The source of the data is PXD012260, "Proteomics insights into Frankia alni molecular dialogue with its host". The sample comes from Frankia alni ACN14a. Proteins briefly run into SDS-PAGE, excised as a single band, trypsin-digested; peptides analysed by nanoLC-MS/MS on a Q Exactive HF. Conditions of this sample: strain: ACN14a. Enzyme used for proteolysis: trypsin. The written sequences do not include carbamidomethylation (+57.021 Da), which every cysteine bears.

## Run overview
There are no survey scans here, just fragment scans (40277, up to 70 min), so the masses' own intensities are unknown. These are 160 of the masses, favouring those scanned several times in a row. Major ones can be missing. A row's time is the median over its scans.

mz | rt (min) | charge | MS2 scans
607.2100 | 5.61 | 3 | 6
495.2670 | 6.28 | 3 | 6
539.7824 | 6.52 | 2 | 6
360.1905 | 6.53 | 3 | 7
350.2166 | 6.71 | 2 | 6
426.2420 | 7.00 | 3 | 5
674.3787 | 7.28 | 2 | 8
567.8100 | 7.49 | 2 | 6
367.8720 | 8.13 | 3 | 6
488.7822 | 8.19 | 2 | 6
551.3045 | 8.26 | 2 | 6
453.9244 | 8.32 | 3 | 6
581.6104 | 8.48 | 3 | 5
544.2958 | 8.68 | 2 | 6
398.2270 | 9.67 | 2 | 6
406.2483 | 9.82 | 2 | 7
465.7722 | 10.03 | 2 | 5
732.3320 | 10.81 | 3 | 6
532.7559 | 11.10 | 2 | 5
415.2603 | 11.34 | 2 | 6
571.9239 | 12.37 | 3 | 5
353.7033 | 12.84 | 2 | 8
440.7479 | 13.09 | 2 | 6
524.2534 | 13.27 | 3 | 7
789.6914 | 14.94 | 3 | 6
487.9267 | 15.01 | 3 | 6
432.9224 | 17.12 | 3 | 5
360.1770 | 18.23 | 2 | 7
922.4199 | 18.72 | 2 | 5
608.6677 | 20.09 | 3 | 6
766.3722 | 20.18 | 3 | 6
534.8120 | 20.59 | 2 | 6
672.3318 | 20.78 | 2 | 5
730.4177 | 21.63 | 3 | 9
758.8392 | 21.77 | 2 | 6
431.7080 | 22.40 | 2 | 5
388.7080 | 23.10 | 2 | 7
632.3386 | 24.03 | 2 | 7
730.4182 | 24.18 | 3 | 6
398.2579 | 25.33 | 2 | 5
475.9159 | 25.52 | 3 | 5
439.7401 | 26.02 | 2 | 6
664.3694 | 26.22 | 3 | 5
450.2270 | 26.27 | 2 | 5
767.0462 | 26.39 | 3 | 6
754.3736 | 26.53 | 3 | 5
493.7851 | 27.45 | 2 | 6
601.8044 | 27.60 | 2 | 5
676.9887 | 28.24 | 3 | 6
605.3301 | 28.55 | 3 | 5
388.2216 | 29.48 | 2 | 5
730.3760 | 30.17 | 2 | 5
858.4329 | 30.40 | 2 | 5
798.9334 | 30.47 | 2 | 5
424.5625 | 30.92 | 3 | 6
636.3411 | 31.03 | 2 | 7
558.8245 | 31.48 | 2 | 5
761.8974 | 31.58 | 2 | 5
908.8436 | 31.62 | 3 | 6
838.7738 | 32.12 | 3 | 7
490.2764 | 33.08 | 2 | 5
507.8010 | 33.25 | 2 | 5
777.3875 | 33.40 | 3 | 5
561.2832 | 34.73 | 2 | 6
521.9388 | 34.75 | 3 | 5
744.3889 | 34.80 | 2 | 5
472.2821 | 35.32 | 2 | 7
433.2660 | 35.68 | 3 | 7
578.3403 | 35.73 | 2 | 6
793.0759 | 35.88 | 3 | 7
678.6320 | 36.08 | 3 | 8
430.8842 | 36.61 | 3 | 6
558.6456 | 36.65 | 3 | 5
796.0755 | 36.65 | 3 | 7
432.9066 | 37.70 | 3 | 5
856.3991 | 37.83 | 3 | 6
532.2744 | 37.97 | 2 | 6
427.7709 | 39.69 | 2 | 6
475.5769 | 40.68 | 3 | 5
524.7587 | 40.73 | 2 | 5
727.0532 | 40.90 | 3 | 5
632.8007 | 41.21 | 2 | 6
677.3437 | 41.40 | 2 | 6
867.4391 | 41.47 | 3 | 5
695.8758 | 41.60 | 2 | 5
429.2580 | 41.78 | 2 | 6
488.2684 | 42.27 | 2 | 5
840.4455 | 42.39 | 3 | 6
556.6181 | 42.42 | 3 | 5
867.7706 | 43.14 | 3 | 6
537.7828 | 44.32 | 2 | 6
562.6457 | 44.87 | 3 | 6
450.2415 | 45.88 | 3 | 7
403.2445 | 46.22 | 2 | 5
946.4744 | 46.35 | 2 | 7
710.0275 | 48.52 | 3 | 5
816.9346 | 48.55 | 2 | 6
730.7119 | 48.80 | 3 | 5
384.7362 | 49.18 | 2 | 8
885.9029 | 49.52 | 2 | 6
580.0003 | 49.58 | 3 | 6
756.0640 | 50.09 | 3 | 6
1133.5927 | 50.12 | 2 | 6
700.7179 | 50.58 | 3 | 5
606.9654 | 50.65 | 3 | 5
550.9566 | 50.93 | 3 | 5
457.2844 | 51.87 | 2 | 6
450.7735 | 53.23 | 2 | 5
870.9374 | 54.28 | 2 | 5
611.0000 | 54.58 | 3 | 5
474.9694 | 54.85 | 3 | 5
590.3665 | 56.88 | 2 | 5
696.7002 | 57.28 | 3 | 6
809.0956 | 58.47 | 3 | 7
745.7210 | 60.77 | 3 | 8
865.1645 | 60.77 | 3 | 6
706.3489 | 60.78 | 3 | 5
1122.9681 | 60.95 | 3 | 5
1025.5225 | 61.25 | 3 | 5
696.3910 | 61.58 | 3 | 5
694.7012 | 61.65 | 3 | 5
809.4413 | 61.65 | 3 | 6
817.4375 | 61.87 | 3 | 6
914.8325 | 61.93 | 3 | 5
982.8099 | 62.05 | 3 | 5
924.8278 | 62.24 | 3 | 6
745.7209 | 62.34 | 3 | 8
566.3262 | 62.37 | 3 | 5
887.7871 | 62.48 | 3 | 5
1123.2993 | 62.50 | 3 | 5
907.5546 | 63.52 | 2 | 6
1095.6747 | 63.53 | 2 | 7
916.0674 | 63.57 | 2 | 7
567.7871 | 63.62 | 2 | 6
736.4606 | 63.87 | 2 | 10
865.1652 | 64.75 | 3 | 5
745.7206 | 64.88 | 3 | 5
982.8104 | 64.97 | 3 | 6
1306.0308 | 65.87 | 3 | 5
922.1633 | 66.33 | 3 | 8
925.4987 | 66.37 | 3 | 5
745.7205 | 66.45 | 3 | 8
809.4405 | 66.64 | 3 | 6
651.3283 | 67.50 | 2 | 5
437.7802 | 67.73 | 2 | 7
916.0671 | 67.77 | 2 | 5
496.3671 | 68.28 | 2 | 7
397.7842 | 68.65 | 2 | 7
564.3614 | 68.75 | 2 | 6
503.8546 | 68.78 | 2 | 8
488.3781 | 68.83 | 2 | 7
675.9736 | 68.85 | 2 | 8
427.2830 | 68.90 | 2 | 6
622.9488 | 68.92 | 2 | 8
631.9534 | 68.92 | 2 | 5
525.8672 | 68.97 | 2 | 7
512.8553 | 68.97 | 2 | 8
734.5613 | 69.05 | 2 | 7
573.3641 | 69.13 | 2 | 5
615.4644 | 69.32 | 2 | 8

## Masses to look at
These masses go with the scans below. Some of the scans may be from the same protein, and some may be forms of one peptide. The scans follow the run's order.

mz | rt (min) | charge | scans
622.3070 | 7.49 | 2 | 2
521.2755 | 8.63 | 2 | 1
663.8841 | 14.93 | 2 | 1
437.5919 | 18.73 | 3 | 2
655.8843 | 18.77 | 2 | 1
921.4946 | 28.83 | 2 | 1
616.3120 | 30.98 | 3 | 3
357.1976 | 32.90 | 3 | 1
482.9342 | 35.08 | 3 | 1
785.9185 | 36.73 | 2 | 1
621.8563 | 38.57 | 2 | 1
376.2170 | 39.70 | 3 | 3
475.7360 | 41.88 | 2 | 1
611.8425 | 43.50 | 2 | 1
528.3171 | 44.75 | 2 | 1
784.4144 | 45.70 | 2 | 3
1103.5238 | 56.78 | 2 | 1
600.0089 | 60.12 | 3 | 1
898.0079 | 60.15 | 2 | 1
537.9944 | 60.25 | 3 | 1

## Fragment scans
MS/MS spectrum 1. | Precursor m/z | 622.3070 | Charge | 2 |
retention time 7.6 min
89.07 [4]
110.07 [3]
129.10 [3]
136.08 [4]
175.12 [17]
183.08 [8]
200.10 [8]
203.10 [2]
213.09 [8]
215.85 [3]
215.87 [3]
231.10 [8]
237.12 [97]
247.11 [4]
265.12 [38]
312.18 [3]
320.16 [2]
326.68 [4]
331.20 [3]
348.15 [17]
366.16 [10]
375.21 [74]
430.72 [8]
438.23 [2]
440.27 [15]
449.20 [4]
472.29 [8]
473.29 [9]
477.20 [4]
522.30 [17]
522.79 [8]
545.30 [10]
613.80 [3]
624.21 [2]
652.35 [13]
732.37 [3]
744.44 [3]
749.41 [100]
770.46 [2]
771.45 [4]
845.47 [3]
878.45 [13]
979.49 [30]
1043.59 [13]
Identified fragments: 175.12: y1, 312.18: y2, 440.27: y3, 652.35: y5, 326.68: y5^2+, 749.41: y6, 375.21: y6^2+, 878.45: y7, 979.49: y8, 265.12: b2, 366.16: b3, 732.37: y6-17, 430.72: y7-18^2+, 247.11: b2-18, 348.15: b3-18, 477.20: b4-18, 237.12: a2, 613.80: prec-17^2+, 203.10: internal TE-28, 213.09: internal PD, 231.10: internal TE, 438.23: internal PPDK, 110.07: Imm-H, 136.08: Imm-Y
Ranked matches:
#1 TYTEPPDKHR | very strong
Protein: Acyl-CoA thioesterase II (FRAAL3002, Q0RLF8)

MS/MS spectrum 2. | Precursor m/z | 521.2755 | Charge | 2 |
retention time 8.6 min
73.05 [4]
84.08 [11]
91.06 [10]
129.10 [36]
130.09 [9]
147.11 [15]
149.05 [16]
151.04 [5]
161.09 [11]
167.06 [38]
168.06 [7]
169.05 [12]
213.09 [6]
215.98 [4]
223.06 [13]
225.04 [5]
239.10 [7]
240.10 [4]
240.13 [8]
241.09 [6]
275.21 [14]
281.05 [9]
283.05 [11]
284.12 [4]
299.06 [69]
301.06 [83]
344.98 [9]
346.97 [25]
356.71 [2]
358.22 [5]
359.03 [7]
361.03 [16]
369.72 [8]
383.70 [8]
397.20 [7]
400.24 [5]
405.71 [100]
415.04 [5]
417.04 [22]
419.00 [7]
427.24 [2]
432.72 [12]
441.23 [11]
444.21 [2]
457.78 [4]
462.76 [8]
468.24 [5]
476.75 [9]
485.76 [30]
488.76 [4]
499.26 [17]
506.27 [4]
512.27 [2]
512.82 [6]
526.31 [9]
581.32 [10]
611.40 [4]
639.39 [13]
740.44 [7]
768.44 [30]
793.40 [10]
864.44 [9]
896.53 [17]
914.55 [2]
Identified fragments: 161.09: y2, 444.21: y5, 400.24: b3, 405.71: b7^2+, 441.23: b8^2+, 476.75: b9^2+, 581.32: b5-17, 793.40: b7-17, 397.20: b7-17^2+, 864.44: b8-17, 432.72: b8-17^2+, 468.24: b9-17^2+, 512.27: prec-18^2+, 284.12: internal PDA
Ranked matches:
#1 SRRPTPDAAA | strong
Protein: Acyl-CoA thioesterase II (FRAAL3002, Q0RLF8)
Probably mixed in: GRNVVLEKK [z=2] - 147.11: y1, 275.21: y2, 427.24: b4, 526.31: b5, 639.39: b6, 768.44: b7, 896.53: b8

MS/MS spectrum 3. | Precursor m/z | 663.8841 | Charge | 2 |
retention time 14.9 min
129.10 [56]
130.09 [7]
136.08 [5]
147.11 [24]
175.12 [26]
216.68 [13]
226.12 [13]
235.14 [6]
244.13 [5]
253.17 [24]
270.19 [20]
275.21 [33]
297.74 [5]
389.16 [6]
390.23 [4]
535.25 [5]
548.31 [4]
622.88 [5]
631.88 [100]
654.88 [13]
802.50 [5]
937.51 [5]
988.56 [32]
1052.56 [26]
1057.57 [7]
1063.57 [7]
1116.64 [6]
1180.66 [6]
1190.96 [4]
Identified fragments: 147.11: y1, 275.21: y2, 390.23: y3, 1057.57: y10, 270.19: b2, 937.51: b9, 1052.56: b10, 1180.66: b11, 129.10: y1-18, 130.09: y1-17, 253.17: b2-17, 988.56: b10-64, 631.88: prec-64^2+, 654.88: prec-18^2+
Ranked matches:
#1 LRPGPVM[Oxidation]VADKK | strong
Protein: NADH-quinone oxidoreductase subunit D (nuoD, Q0RRW5)

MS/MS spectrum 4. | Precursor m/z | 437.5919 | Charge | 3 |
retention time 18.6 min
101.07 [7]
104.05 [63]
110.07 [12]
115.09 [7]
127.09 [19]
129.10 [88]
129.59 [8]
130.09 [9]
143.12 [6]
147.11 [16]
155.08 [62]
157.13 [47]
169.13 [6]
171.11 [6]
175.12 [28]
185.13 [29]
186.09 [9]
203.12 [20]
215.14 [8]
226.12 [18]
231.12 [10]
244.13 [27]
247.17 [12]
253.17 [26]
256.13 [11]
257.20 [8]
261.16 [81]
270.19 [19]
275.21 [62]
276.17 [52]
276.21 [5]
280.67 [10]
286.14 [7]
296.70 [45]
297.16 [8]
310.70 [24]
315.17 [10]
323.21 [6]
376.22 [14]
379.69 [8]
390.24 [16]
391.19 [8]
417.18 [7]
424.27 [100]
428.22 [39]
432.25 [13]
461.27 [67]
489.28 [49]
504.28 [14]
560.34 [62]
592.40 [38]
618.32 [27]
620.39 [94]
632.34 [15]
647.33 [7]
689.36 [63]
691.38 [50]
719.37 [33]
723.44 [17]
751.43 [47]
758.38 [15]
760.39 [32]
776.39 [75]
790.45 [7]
Compared with scan 3, this peptide measures about 16.00 Da lighter. The peaks in common include scan 3's b2, y1, y2 and y3.
Identified fragments: 147.11: y1, 275.21: y2, 390.24: y3, 461.27: y4, 560.34: y5, 280.67: y5^2+, 691.38: y6, 790.45: y7, 270.19: b2, 424.27: b4, 261.16: b5^2+, 620.39: b6, 310.70: b6^2+, 751.43: b7, 376.22: b7^2+, 129.10: y1-18, 130.09: y1-17, 257.20: y2-18, 129.59: y2-17^2+, 253.17: b2-17, 127.09: b2-17^2+, 175.12: b3-18^2+, 592.40: a6, 723.44: a7, 143.12: internal VA-28, 155.08: internal PG, 171.11: internal VA, 203.12: internal VM-28, 231.12: internal VM, 244.13: internal DK, 286.14: internal VAD, 315.17: internal ADK, 417.18: internal MVAD, 104.05: Imm-M
Ranked matches:
#1 LRPGPVMVADKK | very strong
Protein: NADH-quinone oxidoreductase subunit D (nuoD, Q0RRW5)
Probably mixed in: LAGQIDTR [z=2] - 185.13: b2, 276.17: y2, 391.19: y3, 504.28: y4, 632.34: y5, 689.36: y6, 760.39: y7

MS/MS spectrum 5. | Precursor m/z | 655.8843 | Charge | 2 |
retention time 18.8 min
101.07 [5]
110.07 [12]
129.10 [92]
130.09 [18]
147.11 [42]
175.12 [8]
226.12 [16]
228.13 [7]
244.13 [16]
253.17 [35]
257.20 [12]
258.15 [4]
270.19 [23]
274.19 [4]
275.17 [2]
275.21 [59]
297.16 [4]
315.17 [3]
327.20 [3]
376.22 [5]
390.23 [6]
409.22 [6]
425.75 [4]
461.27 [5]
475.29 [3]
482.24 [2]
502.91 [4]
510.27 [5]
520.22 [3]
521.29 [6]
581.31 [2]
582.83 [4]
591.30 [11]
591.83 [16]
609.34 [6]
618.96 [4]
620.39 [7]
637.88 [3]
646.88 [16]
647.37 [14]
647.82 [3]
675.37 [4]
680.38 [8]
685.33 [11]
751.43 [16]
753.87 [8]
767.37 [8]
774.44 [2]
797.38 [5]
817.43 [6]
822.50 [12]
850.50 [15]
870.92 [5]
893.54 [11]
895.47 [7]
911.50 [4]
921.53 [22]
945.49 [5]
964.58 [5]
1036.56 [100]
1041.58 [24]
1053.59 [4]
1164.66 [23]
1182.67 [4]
The same neutral mass as scan 4, at another charge and at about the same time. Shared peaks include scan 4's b2, b6, b7, y1, y2, y3 and y4.
Identified fragments: 147.11: y1, 275.21: y2, 390.23: y3, 461.27: y4, 1041.58: y10, 521.29: y10^2+, 270.19: b2, 620.39: b6, 751.43: b7, 850.50: b8, 425.75: b8^2+, 921.53: b9, 1036.56: b10, 1164.66: b11, 582.83: b11^2+, 129.10: y1-18, 130.09: y1-17, 257.20: y2-18, 253.17: b2-17, 510.27: b10-17^2+, 822.50: a8, 893.54: a9, 646.88: prec-18^2+, 647.37: prec-17^2+, 244.13: internal DK, 315.17: internal ADK, 482.24: internal PGPVM, 581.31: internal PGPVMV
Ranked matches:
#1 LRPGPVMVADKK | very strong
Protein: NADH-quinone oxidoreductase subunit D (nuoD, Q0RRW5)

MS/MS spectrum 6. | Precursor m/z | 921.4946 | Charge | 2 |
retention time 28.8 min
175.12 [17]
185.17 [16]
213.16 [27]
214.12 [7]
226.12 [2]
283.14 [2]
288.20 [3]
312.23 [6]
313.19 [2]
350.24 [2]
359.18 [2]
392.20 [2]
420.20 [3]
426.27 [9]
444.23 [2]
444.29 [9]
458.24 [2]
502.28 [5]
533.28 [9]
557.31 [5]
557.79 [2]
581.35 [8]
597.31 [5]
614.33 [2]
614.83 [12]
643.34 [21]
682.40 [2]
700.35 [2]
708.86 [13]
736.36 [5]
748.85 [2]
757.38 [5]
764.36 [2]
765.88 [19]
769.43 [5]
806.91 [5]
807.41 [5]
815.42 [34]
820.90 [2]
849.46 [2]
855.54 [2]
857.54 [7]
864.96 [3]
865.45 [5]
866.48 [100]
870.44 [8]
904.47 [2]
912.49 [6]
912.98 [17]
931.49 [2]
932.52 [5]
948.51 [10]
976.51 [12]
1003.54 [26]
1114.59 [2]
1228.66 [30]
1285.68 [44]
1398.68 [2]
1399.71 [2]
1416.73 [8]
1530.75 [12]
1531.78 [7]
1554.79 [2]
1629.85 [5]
Identified fragments: 175.12: y1, 288.20: y2, 444.29: y4, 581.35: y5, 682.40: y6, 769.43: y7, 866.48: y8, 1003.54: y9, 502.28: y9^2+, 1228.66: y11, 614.83: y11^2+, 1285.68: y12, 643.34: y12^2+, 1416.73: y13, 708.86: y13^2+, 1530.75: y14, 765.88: y14^2+, 1629.85: y15, 815.42: y15^2+, 864.96: y16^2+, 213.16: b2, 312.23: b3, 426.27: b4, 557.31: b5, 614.33: b6, 976.51: b9, 1398.68: b13, 1554.79: b15, 849.46: y8-17, 1114.59: y10-17, 557.79: y10-17^2+, 1399.71: y13-17, 700.35: y13-17^2+, 757.38: y14-17^2+, 806.91: y15-17^2+, 597.31: b6-17, 185.17: a2, 948.51: a9, 912.49: prec-18^2+, 912.98: prec-17^2+, 214.12: internal VN, 226.12: internal PQ, 283.14: internal GPQ, 313.19: internal VVN, 420.20: internal GPQH, 444.23: internal VVNM, 807.41: y15-17^2+ 13C, 865.45: y16^2+ 13C
Ranked matches:
#1 IVVNMGPQHPSTHGVLR | very strong
Protein: NADH-quinone oxidoreductase subunit D (nuoD, Q0RRW5)

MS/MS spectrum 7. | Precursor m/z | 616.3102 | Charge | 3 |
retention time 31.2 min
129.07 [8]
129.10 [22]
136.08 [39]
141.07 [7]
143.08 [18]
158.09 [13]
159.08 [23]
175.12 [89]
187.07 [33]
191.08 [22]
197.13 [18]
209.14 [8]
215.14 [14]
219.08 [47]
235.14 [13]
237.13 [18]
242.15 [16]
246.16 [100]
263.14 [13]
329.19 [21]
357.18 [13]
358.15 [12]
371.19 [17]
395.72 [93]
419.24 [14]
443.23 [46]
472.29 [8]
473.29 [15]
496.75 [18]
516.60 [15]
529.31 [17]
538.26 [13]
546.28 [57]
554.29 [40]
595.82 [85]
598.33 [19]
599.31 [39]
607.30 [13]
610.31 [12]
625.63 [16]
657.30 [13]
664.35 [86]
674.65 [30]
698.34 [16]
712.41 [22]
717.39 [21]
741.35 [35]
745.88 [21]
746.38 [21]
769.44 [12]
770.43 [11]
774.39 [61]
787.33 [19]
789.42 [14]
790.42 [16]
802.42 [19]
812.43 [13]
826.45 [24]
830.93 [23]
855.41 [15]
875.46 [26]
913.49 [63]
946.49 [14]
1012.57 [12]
Identified fragments: 175.12: y1, 419.24: y3, 790.42: y7, 395.72: y7^2+, 496.75: y9^2+, 546.28: y10^2+, 595.82: y11^2+, 664.35: y12^2+, 745.88: y13^2+, 774.39: y14^2+, 516.60: y14^3+, 830.93: y15^2+, 554.29: y15^3+, 187.07: b2, 357.18: b4, 657.30: b6, 158.09: y1-17, 159.08: a2, 610.31: prec-18^3+, 209.14: internal HV-28, 237.13: internal HV, 358.15: internal GYH, 136.08: Imm-Y, 746.38: y13^2+ 13C
Ranked matches:
#1 GELGYHVVSDGGTRPFR | very strong
Protein: NADH-quinone oxidoreductase subunit D (nuoD, Q0RRW5)
Probably mixed in: SMVSGGPAAGAGLR [z=2] - 219.08: b2, 473.29: y5, 712.41: y8, 769.44: y9, 826.45: y10, 913.49: y11

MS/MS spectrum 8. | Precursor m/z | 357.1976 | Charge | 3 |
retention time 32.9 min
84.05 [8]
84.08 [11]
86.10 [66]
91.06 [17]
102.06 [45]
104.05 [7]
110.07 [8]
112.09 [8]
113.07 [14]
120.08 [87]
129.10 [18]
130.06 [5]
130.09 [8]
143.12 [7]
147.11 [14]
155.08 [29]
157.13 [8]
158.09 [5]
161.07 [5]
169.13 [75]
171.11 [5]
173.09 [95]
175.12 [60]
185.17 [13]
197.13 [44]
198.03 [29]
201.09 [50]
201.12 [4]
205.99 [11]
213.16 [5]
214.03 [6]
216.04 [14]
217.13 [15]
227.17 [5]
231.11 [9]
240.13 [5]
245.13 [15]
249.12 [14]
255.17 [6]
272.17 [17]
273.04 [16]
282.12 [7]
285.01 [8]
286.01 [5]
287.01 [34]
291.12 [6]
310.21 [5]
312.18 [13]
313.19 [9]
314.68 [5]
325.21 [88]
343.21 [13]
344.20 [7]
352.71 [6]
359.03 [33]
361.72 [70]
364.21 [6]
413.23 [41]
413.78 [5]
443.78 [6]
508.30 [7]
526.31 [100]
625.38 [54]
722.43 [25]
Identified fragments: 175.12: y1, 312.18: y2, 413.23: y3, 526.31: y4, 625.38: y5, 313.19: y5^2+, 722.43: y6, 361.72: y6^2+, 201.09: b2, 158.09: y1-17, 508.30: y4-18, 352.71: y6-18^2+, 173.09: a2, 169.13: internal PV-28, 185.17: internal VL-28, 197.13: internal PV, 213.16: internal VL, 217.13: internal FP-28, 245.13: internal FP, 310.21: internal PVL, 344.20: internal FPV, 84.05: Imm-E-18, 86.10: Imm-L/I, 102.06: Imm-E, 110.07: Imm-H, 112.09: Imm-R-17, 120.08: Imm-F
Ranked matches:
#1 AEFPVLTHR | very strong
Protein: Methylthioribose recycling protein (FRAAL1968, Q0RPB5)

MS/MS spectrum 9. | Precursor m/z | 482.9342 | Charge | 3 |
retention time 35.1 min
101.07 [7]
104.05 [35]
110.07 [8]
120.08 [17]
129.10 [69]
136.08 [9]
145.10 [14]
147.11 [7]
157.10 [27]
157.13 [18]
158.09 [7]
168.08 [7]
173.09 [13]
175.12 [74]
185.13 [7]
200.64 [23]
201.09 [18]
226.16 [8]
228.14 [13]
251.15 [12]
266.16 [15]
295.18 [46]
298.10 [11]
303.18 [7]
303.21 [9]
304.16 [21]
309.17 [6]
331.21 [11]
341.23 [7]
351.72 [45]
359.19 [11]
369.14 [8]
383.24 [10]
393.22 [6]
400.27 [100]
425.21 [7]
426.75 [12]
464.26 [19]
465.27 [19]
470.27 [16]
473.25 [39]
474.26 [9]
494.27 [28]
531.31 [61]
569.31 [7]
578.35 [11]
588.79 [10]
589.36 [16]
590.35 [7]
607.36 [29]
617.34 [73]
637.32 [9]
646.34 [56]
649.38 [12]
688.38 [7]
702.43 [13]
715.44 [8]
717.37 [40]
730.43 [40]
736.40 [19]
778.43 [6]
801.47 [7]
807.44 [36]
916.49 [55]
Identified fragments: 175.12: y1, 303.21: y2, 400.27: y3, 200.64: y3^2+, 531.31: y4, 266.16: y4^2+, 646.34: y5, 717.37: y6, 359.19: y6^2+, 688.38: y11^2+, 185.13: b2, 341.23: b3, 470.27: b4, 617.34: b5, 309.17: b5^2+, 730.43: b6, 801.47: b7, 916.49: b8, 158.09: y1-17, 383.24: y3-17, 157.13: a2, 702.43: a6, 226.16: internal PK, 104.05: Imm-M, 120.08: Imm-F
Ranked matches:
#1 AIREFLADMPKR | very strong
Protein: NADH-quinone oxidoreductase subunit D (nuoD, Q0RRW5)
Probably mixed in: GVAEIYGVR [z=2] - 157.10: b2, 228.14: b3, 331.21: y3, 494.27: y4, 607.36: y5, 736.40: y6, 807.44: y7

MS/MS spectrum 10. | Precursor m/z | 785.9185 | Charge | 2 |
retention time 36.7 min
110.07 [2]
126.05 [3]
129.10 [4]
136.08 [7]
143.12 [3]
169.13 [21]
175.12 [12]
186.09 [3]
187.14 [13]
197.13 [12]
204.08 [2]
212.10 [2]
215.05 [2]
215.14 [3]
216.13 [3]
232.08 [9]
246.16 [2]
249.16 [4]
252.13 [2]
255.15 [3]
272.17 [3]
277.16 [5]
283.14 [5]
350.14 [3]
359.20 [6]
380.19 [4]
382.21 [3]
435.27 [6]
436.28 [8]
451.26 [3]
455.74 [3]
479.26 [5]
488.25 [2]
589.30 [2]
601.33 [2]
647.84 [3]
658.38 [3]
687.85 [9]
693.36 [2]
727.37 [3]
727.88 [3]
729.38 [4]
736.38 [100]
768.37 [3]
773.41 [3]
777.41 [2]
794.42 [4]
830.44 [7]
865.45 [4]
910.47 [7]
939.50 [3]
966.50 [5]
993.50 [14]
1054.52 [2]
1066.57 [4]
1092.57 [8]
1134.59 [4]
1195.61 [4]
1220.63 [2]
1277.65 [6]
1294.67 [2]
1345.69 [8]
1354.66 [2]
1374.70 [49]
Identified fragments: 175.12: y1, 359.20: y3, 488.25: y4, 601.33: y5, 729.38: y6, 830.44: y7, 993.50: y8, 1092.57: y9, 1220.63: y10, 1277.65: y11, 1374.70: y12, 687.85: y12^2+, 736.38: y13^2+, 197.13: b2, 479.26: b5, 255.15: y2-17, 727.37: y13-18^2+, 1066.57: b10-17, 1195.61: b11-17, 169.13: a2, 777.41: prec-17^2+, 186.09: internal GQ, 252.13: internal PPG, 283.14: internal PGQ, 380.19: internal PPGQ, 382.21: internal PGQV, 136.08: Imm-Y, 727.88: y13-18^2+ 13C
Ranked matches:
#1 VPPGQVYTQIESPR | very strong
Protein: NADH-quinone oxidoreductase subunit D (nuoD, Q0RRW5)
Probably mixed in: ACYQSWSKPNPATATNAGYLR [z=3] - 232.08: b2, 451.26: y3, 794.42: y7, 865.45: y8, 966.50: y9, 1134.59: y11, 1345.69: y13

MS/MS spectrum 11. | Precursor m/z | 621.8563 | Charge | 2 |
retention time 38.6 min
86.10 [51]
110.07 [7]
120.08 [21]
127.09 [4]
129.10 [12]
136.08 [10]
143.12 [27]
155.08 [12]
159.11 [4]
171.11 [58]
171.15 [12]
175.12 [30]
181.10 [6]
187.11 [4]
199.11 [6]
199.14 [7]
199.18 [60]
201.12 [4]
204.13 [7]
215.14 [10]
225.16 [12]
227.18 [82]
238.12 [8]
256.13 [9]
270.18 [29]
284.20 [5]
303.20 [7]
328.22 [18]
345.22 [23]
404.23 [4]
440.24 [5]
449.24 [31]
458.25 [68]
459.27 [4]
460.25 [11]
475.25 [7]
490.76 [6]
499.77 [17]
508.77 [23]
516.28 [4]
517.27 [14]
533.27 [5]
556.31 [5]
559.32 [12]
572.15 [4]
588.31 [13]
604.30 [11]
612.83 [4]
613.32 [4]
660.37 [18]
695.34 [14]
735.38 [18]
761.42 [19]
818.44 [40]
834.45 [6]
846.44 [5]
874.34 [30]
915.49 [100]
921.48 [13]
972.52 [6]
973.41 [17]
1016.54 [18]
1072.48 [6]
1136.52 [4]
Identified fragments: 175.12: y1, 345.22: y3, 460.25: y4, 559.32: y5, 660.37: y6, 761.42: y7, 818.44: y8, 915.49: y9, 458.25: y9^2+, 1016.54: y10, 508.77: y10^2+, 227.18: b2, 328.22: b3, 449.24: y9-18^2+, 499.77: y10-18^2+, 556.31: y11-18^2+, 199.18: a2, 127.09: internal PG-28, 143.12: internal AV-28, 155.08: internal PG, 171.11: internal AV, 181.10: internal TP-18, 199.11: internal TP, 201.12: internal TV, 215.14: internal LT, 238.12: internal TPG-18, 256.13: internal TPG, 86.10: Imm-L/I
Ranked matches:
#1 LLTPGTTVDAVR | very strong
Protein: Methylthioribose recycling protein (FRAAL1968, Q0RPB5)

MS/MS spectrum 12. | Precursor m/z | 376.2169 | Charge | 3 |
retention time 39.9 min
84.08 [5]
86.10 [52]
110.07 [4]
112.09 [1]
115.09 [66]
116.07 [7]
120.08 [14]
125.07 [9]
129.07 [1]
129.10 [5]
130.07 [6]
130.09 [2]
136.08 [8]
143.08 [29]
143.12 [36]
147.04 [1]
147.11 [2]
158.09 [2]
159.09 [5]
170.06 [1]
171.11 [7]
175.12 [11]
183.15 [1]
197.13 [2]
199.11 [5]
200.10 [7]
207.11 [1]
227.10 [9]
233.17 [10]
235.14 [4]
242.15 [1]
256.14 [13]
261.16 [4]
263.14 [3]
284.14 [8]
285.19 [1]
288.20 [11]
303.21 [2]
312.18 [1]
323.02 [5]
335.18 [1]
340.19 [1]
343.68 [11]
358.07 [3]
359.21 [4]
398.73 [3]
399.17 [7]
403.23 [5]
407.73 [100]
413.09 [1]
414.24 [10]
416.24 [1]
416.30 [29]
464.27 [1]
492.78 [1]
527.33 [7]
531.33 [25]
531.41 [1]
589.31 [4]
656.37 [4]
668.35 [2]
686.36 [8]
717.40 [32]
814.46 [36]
Identified fragments: 147.11: y1, 303.21: y2, 416.30: y3, 531.33: y4, 717.40: y5, 359.21: y5^2+, 814.46: y6, 407.73: y6^2+, 464.27: y7^2+, 492.78: y8^2+, 143.08: b2, 200.10: b3, 129.10: y1-18, 130.09: y1-17, 398.73: y6-18^2+, 125.07: b2-18, 115.09: a2, 129.07: internal AG, 143.12: internal GL-28, 171.11: internal GL, 242.15: internal AGL, 256.14: internal PW-28, 284.14: internal PW, 399.17: internal PWD, 668.35: internal PWDLR, 84.08: Imm-K-17, 86.10: Imm-L/I, 112.09: Imm-R-17, 159.09: Imm-W
Ranked matches:
#1 AAGLPWDLRK | very strong
Protein: NADH-quinone oxidoreductase subunit D (nuoD, Q0RRW5)

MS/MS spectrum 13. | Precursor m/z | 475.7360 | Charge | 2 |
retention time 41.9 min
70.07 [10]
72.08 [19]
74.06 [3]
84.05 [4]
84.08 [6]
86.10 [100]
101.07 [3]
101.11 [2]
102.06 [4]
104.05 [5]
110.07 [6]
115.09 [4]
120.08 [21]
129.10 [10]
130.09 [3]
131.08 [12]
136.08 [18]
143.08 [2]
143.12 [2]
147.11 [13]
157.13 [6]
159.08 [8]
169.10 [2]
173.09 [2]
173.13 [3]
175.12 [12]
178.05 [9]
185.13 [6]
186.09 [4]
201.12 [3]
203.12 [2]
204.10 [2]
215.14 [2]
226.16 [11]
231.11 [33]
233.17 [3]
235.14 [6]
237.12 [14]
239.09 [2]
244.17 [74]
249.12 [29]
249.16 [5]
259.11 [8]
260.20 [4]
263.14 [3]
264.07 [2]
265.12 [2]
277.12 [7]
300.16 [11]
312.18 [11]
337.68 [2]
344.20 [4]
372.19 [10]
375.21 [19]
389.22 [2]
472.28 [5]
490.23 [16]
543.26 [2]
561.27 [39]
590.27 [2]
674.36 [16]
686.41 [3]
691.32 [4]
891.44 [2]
Identified fragments: 147.11: y1, 244.17: y2, 375.21: y3, 490.23: y4, 561.27: y5, 674.36: y6, 337.68: y6^2+, 277.12: b2, 129.10: y1-18, 130.09: y1-17, 226.16: y2-18, 543.26: y5-18, 259.11: b2-18, 372.19: b3-18, 102.06: a1, 249.12: a2, 157.13: internal LA-28, 185.13: internal LA, 300.16: internal LAD, 70.07: Imm-P, 84.05: Imm-E-18, 84.08: Imm-K-17, 86.10: Imm-L/I, 101.11: Imm-K, 104.05: Imm-M, 120.08: Imm-F
Ranked matches:
#1 EFLADMPK | very strong
Protein: NADH-quinone oxidoreductase subunit D (nuoD, Q0RRW5)

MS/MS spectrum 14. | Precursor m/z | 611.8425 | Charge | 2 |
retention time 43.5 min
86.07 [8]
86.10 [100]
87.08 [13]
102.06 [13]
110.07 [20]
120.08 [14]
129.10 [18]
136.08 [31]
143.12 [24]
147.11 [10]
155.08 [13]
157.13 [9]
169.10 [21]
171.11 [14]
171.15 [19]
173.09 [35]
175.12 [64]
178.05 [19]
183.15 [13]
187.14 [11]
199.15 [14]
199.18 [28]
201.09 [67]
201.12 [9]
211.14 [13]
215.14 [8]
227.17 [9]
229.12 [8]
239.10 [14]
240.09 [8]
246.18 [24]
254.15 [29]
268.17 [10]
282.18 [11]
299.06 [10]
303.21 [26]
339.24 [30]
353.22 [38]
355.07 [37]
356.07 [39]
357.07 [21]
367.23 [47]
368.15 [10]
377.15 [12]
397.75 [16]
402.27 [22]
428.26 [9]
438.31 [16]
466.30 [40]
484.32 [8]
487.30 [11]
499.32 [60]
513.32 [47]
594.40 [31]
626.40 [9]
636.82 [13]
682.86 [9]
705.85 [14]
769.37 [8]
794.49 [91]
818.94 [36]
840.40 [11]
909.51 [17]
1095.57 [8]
Identified fragments: 175.12: y1, 513.32: y5, 626.40: y6, 794.49: y8, 397.75: y8^2+, 909.51: y9, 201.09: b2, 173.09: a2, 282.18: internal PAL, 353.22: internal ALPA, 86.10: Imm-L/I, 102.06: Imm-E
Ranked matches:
#1 AELDPALPAAVR | very strong
Protein: Methylthioribose recycling protein (FRAAL1968, Q0RPB5)

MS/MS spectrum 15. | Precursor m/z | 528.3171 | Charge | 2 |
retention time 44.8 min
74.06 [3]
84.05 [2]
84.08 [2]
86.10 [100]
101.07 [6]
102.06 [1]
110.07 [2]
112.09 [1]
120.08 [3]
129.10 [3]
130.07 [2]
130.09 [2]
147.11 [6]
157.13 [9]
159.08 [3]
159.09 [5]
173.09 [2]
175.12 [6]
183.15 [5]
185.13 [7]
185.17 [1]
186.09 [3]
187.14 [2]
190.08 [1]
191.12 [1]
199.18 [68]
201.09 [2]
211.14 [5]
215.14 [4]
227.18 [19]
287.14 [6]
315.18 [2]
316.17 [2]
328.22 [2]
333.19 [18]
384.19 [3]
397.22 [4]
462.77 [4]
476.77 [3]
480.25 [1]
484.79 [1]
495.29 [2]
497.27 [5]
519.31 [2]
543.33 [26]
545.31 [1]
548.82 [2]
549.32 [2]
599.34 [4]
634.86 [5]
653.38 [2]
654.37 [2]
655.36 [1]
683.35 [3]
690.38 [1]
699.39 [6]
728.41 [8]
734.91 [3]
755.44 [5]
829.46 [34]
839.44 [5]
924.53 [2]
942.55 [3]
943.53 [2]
Identified fragments: 147.11: y1, 333.19: y2, 543.33: y4, 728.41: y6, 829.46: y7, 942.55: y8, 227.18: b2, 328.22: b3, 129.10: y1-18, 130.09: y1-17, 315.18: y2-18, 316.17: y2-17, 654.37: y5-17, 924.53: y8-18, 462.77: y8-18^2+, 495.29: b5-18, 199.18: a2, 519.31: prec-18^2+, 159.08: internal TG, 183.15: internal PI-28, 186.09: internal GQ, 187.14: internal LT-28, 211.14: internal PI, 215.14: internal LT, 287.14: internal TGQ, 384.19: internal TGQP, 397.22: internal PIW, 74.06: Imm-T, 84.05: Imm-Q-17, 84.08: Imm-K-17, 86.10: Imm-L/I, 101.07: Imm-Q, 159.09: Imm-W
Ranked matches:
#1 LLTGQPIWK | very strong
Protein: NADH-quinone oxidoreductase subunit D (nuoD, Q0RRW5)

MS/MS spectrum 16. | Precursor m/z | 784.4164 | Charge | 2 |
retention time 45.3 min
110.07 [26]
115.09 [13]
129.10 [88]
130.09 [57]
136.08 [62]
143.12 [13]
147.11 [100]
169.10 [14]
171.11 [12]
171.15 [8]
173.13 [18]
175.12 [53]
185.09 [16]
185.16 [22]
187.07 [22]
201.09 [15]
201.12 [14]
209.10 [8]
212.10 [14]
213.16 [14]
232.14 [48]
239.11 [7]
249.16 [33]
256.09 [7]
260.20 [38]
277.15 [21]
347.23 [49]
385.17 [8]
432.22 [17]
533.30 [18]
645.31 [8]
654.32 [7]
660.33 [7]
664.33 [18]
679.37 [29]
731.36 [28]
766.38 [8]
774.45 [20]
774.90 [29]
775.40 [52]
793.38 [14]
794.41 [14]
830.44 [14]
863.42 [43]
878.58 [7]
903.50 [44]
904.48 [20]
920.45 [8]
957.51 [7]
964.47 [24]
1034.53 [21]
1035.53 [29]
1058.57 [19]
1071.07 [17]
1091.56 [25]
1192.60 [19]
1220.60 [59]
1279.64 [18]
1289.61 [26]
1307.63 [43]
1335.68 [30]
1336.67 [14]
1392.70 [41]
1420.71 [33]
Identified fragments: 147.11: y1, 260.20: y2, 347.23: y3, 533.30: y5, 664.33: y6, 793.38: y7, 277.15: b2, 774.45: b6, 903.50: b7, 1034.53: b8, 1091.56: b9, 1220.60: b10, 1307.63: b11, 654.32: b11^2+, 1420.71: b12, 129.10: y1-18, 130.09: y1-17, 1289.61: b11-18, 645.31: b11-18^2+, 249.16: a2, 1192.60: a10, 1279.64: a11, 774.90: prec-18^2+, 775.40: prec-17^2+, 173.13: internal SL-28, 185.16: internal LV-28, 187.07: internal GE, 201.12: internal SL, 213.16: internal LV, 136.08: Imm-Y, 1035.53: b8 13C
Ranked matches:
#1 YLVRLEEMGESLK isolated at M+1 | very strong
Protein: NADH-quinone oxidoreductase subunit D (nuoD, Q0RRW5)

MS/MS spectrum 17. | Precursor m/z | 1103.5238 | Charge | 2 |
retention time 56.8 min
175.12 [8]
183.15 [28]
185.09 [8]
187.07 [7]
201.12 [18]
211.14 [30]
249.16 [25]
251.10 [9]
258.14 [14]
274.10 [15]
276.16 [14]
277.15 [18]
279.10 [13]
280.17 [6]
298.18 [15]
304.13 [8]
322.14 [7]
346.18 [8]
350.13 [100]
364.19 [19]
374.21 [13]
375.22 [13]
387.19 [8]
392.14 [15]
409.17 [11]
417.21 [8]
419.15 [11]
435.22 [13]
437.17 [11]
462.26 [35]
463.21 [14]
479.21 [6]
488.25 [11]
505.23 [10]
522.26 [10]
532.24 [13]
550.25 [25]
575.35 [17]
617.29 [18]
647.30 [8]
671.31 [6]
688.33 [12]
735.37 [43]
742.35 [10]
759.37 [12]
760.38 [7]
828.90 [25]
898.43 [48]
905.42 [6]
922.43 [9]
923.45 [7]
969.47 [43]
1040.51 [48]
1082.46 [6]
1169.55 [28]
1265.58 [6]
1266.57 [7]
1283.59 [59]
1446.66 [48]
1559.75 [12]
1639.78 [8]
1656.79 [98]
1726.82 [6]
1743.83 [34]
Identified fragments: 276.16: y2, 375.22: y3, 462.26: y4, 575.35: y5, 735.37: y6, 898.43: y7, 969.47: y8, 1040.51: y9, 1169.55: y10, 1283.59: y11, 1446.66: y12, 1559.75: y13, 1656.79: y14, 828.90: y14^2+, 1743.83: y15, 187.07: b2, 350.13: b3, 550.25: b5, 647.30: b6, 760.38: b7, 923.45: b8, 258.14: y2-18, 1265.58: y11-18, 1266.57: y11-17, 1639.78: y14-17, 532.24: b5-18, 322.14: a3, 522.26: a5, 183.15: internal PL-28, 185.09: internal SP, 201.12: internal LS, 211.14: internal PL, 249.16: internal YL-28, 251.10: internal DY-28, 277.15: internal YL, 279.10: internal DY, 280.17: internal LSP-18, 298.18: internal LSP, 346.18: internal YLS-18, 364.19: internal YLS, 479.21: internal DYLS, 488.25: internal PLYN, 617.29: internal PLYNE, 688.33: internal PLYNEA
Ranked matches:
#1 ADYLSPLYNEAAYCLSVEK | very strong
Protein: NADH-quinone oxidoreductase subunit D (nuoD, Q0RRW5)

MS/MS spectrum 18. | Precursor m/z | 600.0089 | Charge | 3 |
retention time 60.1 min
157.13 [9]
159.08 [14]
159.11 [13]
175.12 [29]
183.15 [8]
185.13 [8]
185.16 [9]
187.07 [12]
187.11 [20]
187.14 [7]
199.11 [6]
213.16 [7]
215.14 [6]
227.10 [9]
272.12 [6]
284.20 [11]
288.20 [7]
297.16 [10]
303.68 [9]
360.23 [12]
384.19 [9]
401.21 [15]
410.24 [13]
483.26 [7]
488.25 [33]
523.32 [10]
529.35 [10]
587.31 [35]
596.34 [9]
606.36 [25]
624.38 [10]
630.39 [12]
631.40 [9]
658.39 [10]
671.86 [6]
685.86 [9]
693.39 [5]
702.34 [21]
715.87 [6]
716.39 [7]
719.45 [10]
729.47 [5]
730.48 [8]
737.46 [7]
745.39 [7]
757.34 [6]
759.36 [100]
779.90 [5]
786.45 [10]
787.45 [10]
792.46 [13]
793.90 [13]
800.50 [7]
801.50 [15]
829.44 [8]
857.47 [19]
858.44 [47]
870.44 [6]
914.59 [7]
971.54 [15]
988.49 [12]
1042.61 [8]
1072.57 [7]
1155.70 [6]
Identified fragments: 175.12: y1, 288.20: y2, 529.35: y4, 658.39: y5, 786.45: y6, 187.07: b2, 159.08: a2, 787.45: y6 13C
Ranked matches:
#1 DAAGNLVLAIAQEQLIR isolated at M+3 | moderate
#2 DAAGN[Deamidated]LVLAIAQEQLIR isolated at M+2 | very weak
The 1 Da shift has two readings: isotope or deamidation.
Protein: Acyl-CoA thioesterase II (FRAAL3002, Q0RLF8)

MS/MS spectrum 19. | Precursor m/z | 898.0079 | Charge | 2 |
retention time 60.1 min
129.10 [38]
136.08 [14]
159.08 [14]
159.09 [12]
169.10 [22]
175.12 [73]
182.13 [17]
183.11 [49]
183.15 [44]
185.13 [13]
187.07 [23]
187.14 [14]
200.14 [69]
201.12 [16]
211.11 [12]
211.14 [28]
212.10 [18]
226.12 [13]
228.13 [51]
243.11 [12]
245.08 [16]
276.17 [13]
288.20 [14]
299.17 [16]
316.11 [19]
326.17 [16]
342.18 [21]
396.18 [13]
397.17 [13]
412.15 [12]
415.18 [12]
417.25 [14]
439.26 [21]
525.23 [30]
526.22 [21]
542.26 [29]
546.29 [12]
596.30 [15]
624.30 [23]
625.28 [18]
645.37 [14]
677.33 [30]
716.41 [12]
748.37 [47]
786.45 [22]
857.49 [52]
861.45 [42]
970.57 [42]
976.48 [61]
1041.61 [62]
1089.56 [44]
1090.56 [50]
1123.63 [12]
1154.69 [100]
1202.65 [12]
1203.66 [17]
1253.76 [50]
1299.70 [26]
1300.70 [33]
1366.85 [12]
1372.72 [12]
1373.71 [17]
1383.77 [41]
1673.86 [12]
Identified fragments: 175.12: y1, 288.20: y2, 786.45: y6, 857.49: y7, 970.57: y8, 1041.61: y9, 1154.69: y10, 1253.76: y11, 1366.85: y12, 187.07: b2, 542.26: b6, 412.15: b5-17, 525.23: b6-17, 624.30: b7-17, 159.08: a2, 243.11: internal AGN
Ranked matches:
#1 DAAGNLVLAIAQEQLIR | very strong
Protein: Acyl-CoA thioesterase II (FRAAL3002, Q0RLF8)

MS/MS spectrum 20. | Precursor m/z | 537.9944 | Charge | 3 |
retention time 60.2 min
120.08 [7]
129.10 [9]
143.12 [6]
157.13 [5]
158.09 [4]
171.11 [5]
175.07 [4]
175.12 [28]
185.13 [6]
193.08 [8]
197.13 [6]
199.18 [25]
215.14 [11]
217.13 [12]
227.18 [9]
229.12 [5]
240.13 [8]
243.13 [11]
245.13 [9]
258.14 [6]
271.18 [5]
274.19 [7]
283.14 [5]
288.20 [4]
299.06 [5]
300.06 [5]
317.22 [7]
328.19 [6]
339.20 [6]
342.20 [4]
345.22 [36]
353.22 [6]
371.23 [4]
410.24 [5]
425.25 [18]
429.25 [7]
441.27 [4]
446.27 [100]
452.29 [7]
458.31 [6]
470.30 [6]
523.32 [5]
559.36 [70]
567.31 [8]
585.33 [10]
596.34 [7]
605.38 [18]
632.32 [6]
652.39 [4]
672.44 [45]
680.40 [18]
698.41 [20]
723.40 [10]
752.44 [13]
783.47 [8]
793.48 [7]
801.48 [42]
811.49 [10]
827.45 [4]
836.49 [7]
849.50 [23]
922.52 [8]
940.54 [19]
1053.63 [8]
Identified fragments: 175.12: y1, 288.20: y2, 345.22: y3, 446.27: y4, 559.36: y5, 672.44: y6, 801.48: y7, 258.14: b2, 470.30: b4, 585.33: b5, 698.41: b6, 811.49: b7, 940.54: b8, 1053.63: b9, 158.09: y1-17, 271.18: y2-17, 429.25: y4-17, 783.47: y7-18, 240.13: b2-18, 339.20: b3-18, 452.29: b4-18, 567.31: b5-18, 680.40: b6-18, 793.48: b7-18, 922.52: b8-18, 143.12: internal GL-28, 171.11: internal GL, 197.13: internal IT-18, 199.18: internal LL-28, 215.14: internal IT, 227.18: internal LL, 229.12: internal LD, 243.13: internal LE, 342.20: internal LDL, 441.27: internal VLDL
Ranked matches:
#1 EKVLDLLELITGLR | very strong
Protein: NADH-quinone oxidoreductase subunit D (nuoD, Q0RRW5)
Probably mixed in: IAGPALAELLAQTATSS [z=3] - 185.13: b2, 193.08: y2, 410.24: b5, 523.32: b6, 723.40: b8, 836.49: b9

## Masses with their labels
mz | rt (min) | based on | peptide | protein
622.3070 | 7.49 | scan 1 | TYTEPPDKHR | Acyl-CoA thioesterase II (Q0RLF8)
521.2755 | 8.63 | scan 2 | SRRPTPDAAA | Acyl-CoA thioesterase II (Q0RLF8)
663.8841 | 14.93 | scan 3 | LRPGPVM[Oxidation]VADKK | nuoD
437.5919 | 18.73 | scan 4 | LRPGPVMVADKK | nuoD
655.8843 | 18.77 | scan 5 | LRPGPVMVADKK | nuoD
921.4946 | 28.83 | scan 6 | IVVNMGPQHPSTHGVLR | nuoD
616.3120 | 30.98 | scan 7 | GELGYHVVSDGGTRPFR | nuoD
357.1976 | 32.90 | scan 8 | AEFPVLTHR | Methylthioribose recycling protein (Q0RPB5)
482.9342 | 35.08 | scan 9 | AIREFLADMPKR | nuoD
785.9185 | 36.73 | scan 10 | VPPGQVYTQIESPR | nuoD
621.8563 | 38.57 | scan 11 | LLTPGTTVDAVR | Methylthioribose recycling protein (Q0RPB5)
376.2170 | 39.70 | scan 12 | AAGLPWDLRK | nuoD
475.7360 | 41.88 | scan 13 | EFLADMPK | nuoD
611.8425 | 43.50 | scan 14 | AELDPALPAAVR | Methylthioribose recycling protein (Q0RPB5)
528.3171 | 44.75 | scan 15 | LLTGQPIWK | nuoD
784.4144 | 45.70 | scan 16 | YLVRLEEMGESLK isolated at M+1 | nuoD
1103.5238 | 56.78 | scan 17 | ADYLSPLYNEAAYCLSVEK | nuoD
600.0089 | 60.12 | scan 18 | DAAGNLVLAIAQEQLIR isolated at M+3 (uncertain) | Acyl-CoA thioesterase II (Q0RLF8)
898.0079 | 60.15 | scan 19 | DAAGNLVLAIAQEQLIR | Acyl-CoA thioesterase II (Q0RLF8)
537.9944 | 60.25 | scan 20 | EKVLDLLELITGLR | nuoD

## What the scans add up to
- Scans 1, 2, 18 and 19: 3 peptides of Acyl-CoA thioesterase II (FRAAL3002, Q0RLF8). These scans cover residues 129-138 and 245-271 of its 271 residues.
- Scans 3, 4, 5, 6, 7, 9, 10, 12, 13, 15, 16, 17 and 20: 11 peptides of NADH-quinone oxidoreductase subunit D (nuoD, Q0RRW5). These scans cover residues 69-85, 128-146, 199-212, 234-245, 252-260, 286-295, 321-333, 342-353 and 398-428 of its 470 residues.
- Scans 8, 11 and 14: 3 peptides of Methylthioribose recycling protein (FRAAL1968, Q0RPB5). These scans cover residues 120-131 and 231-251 of its 262 residues.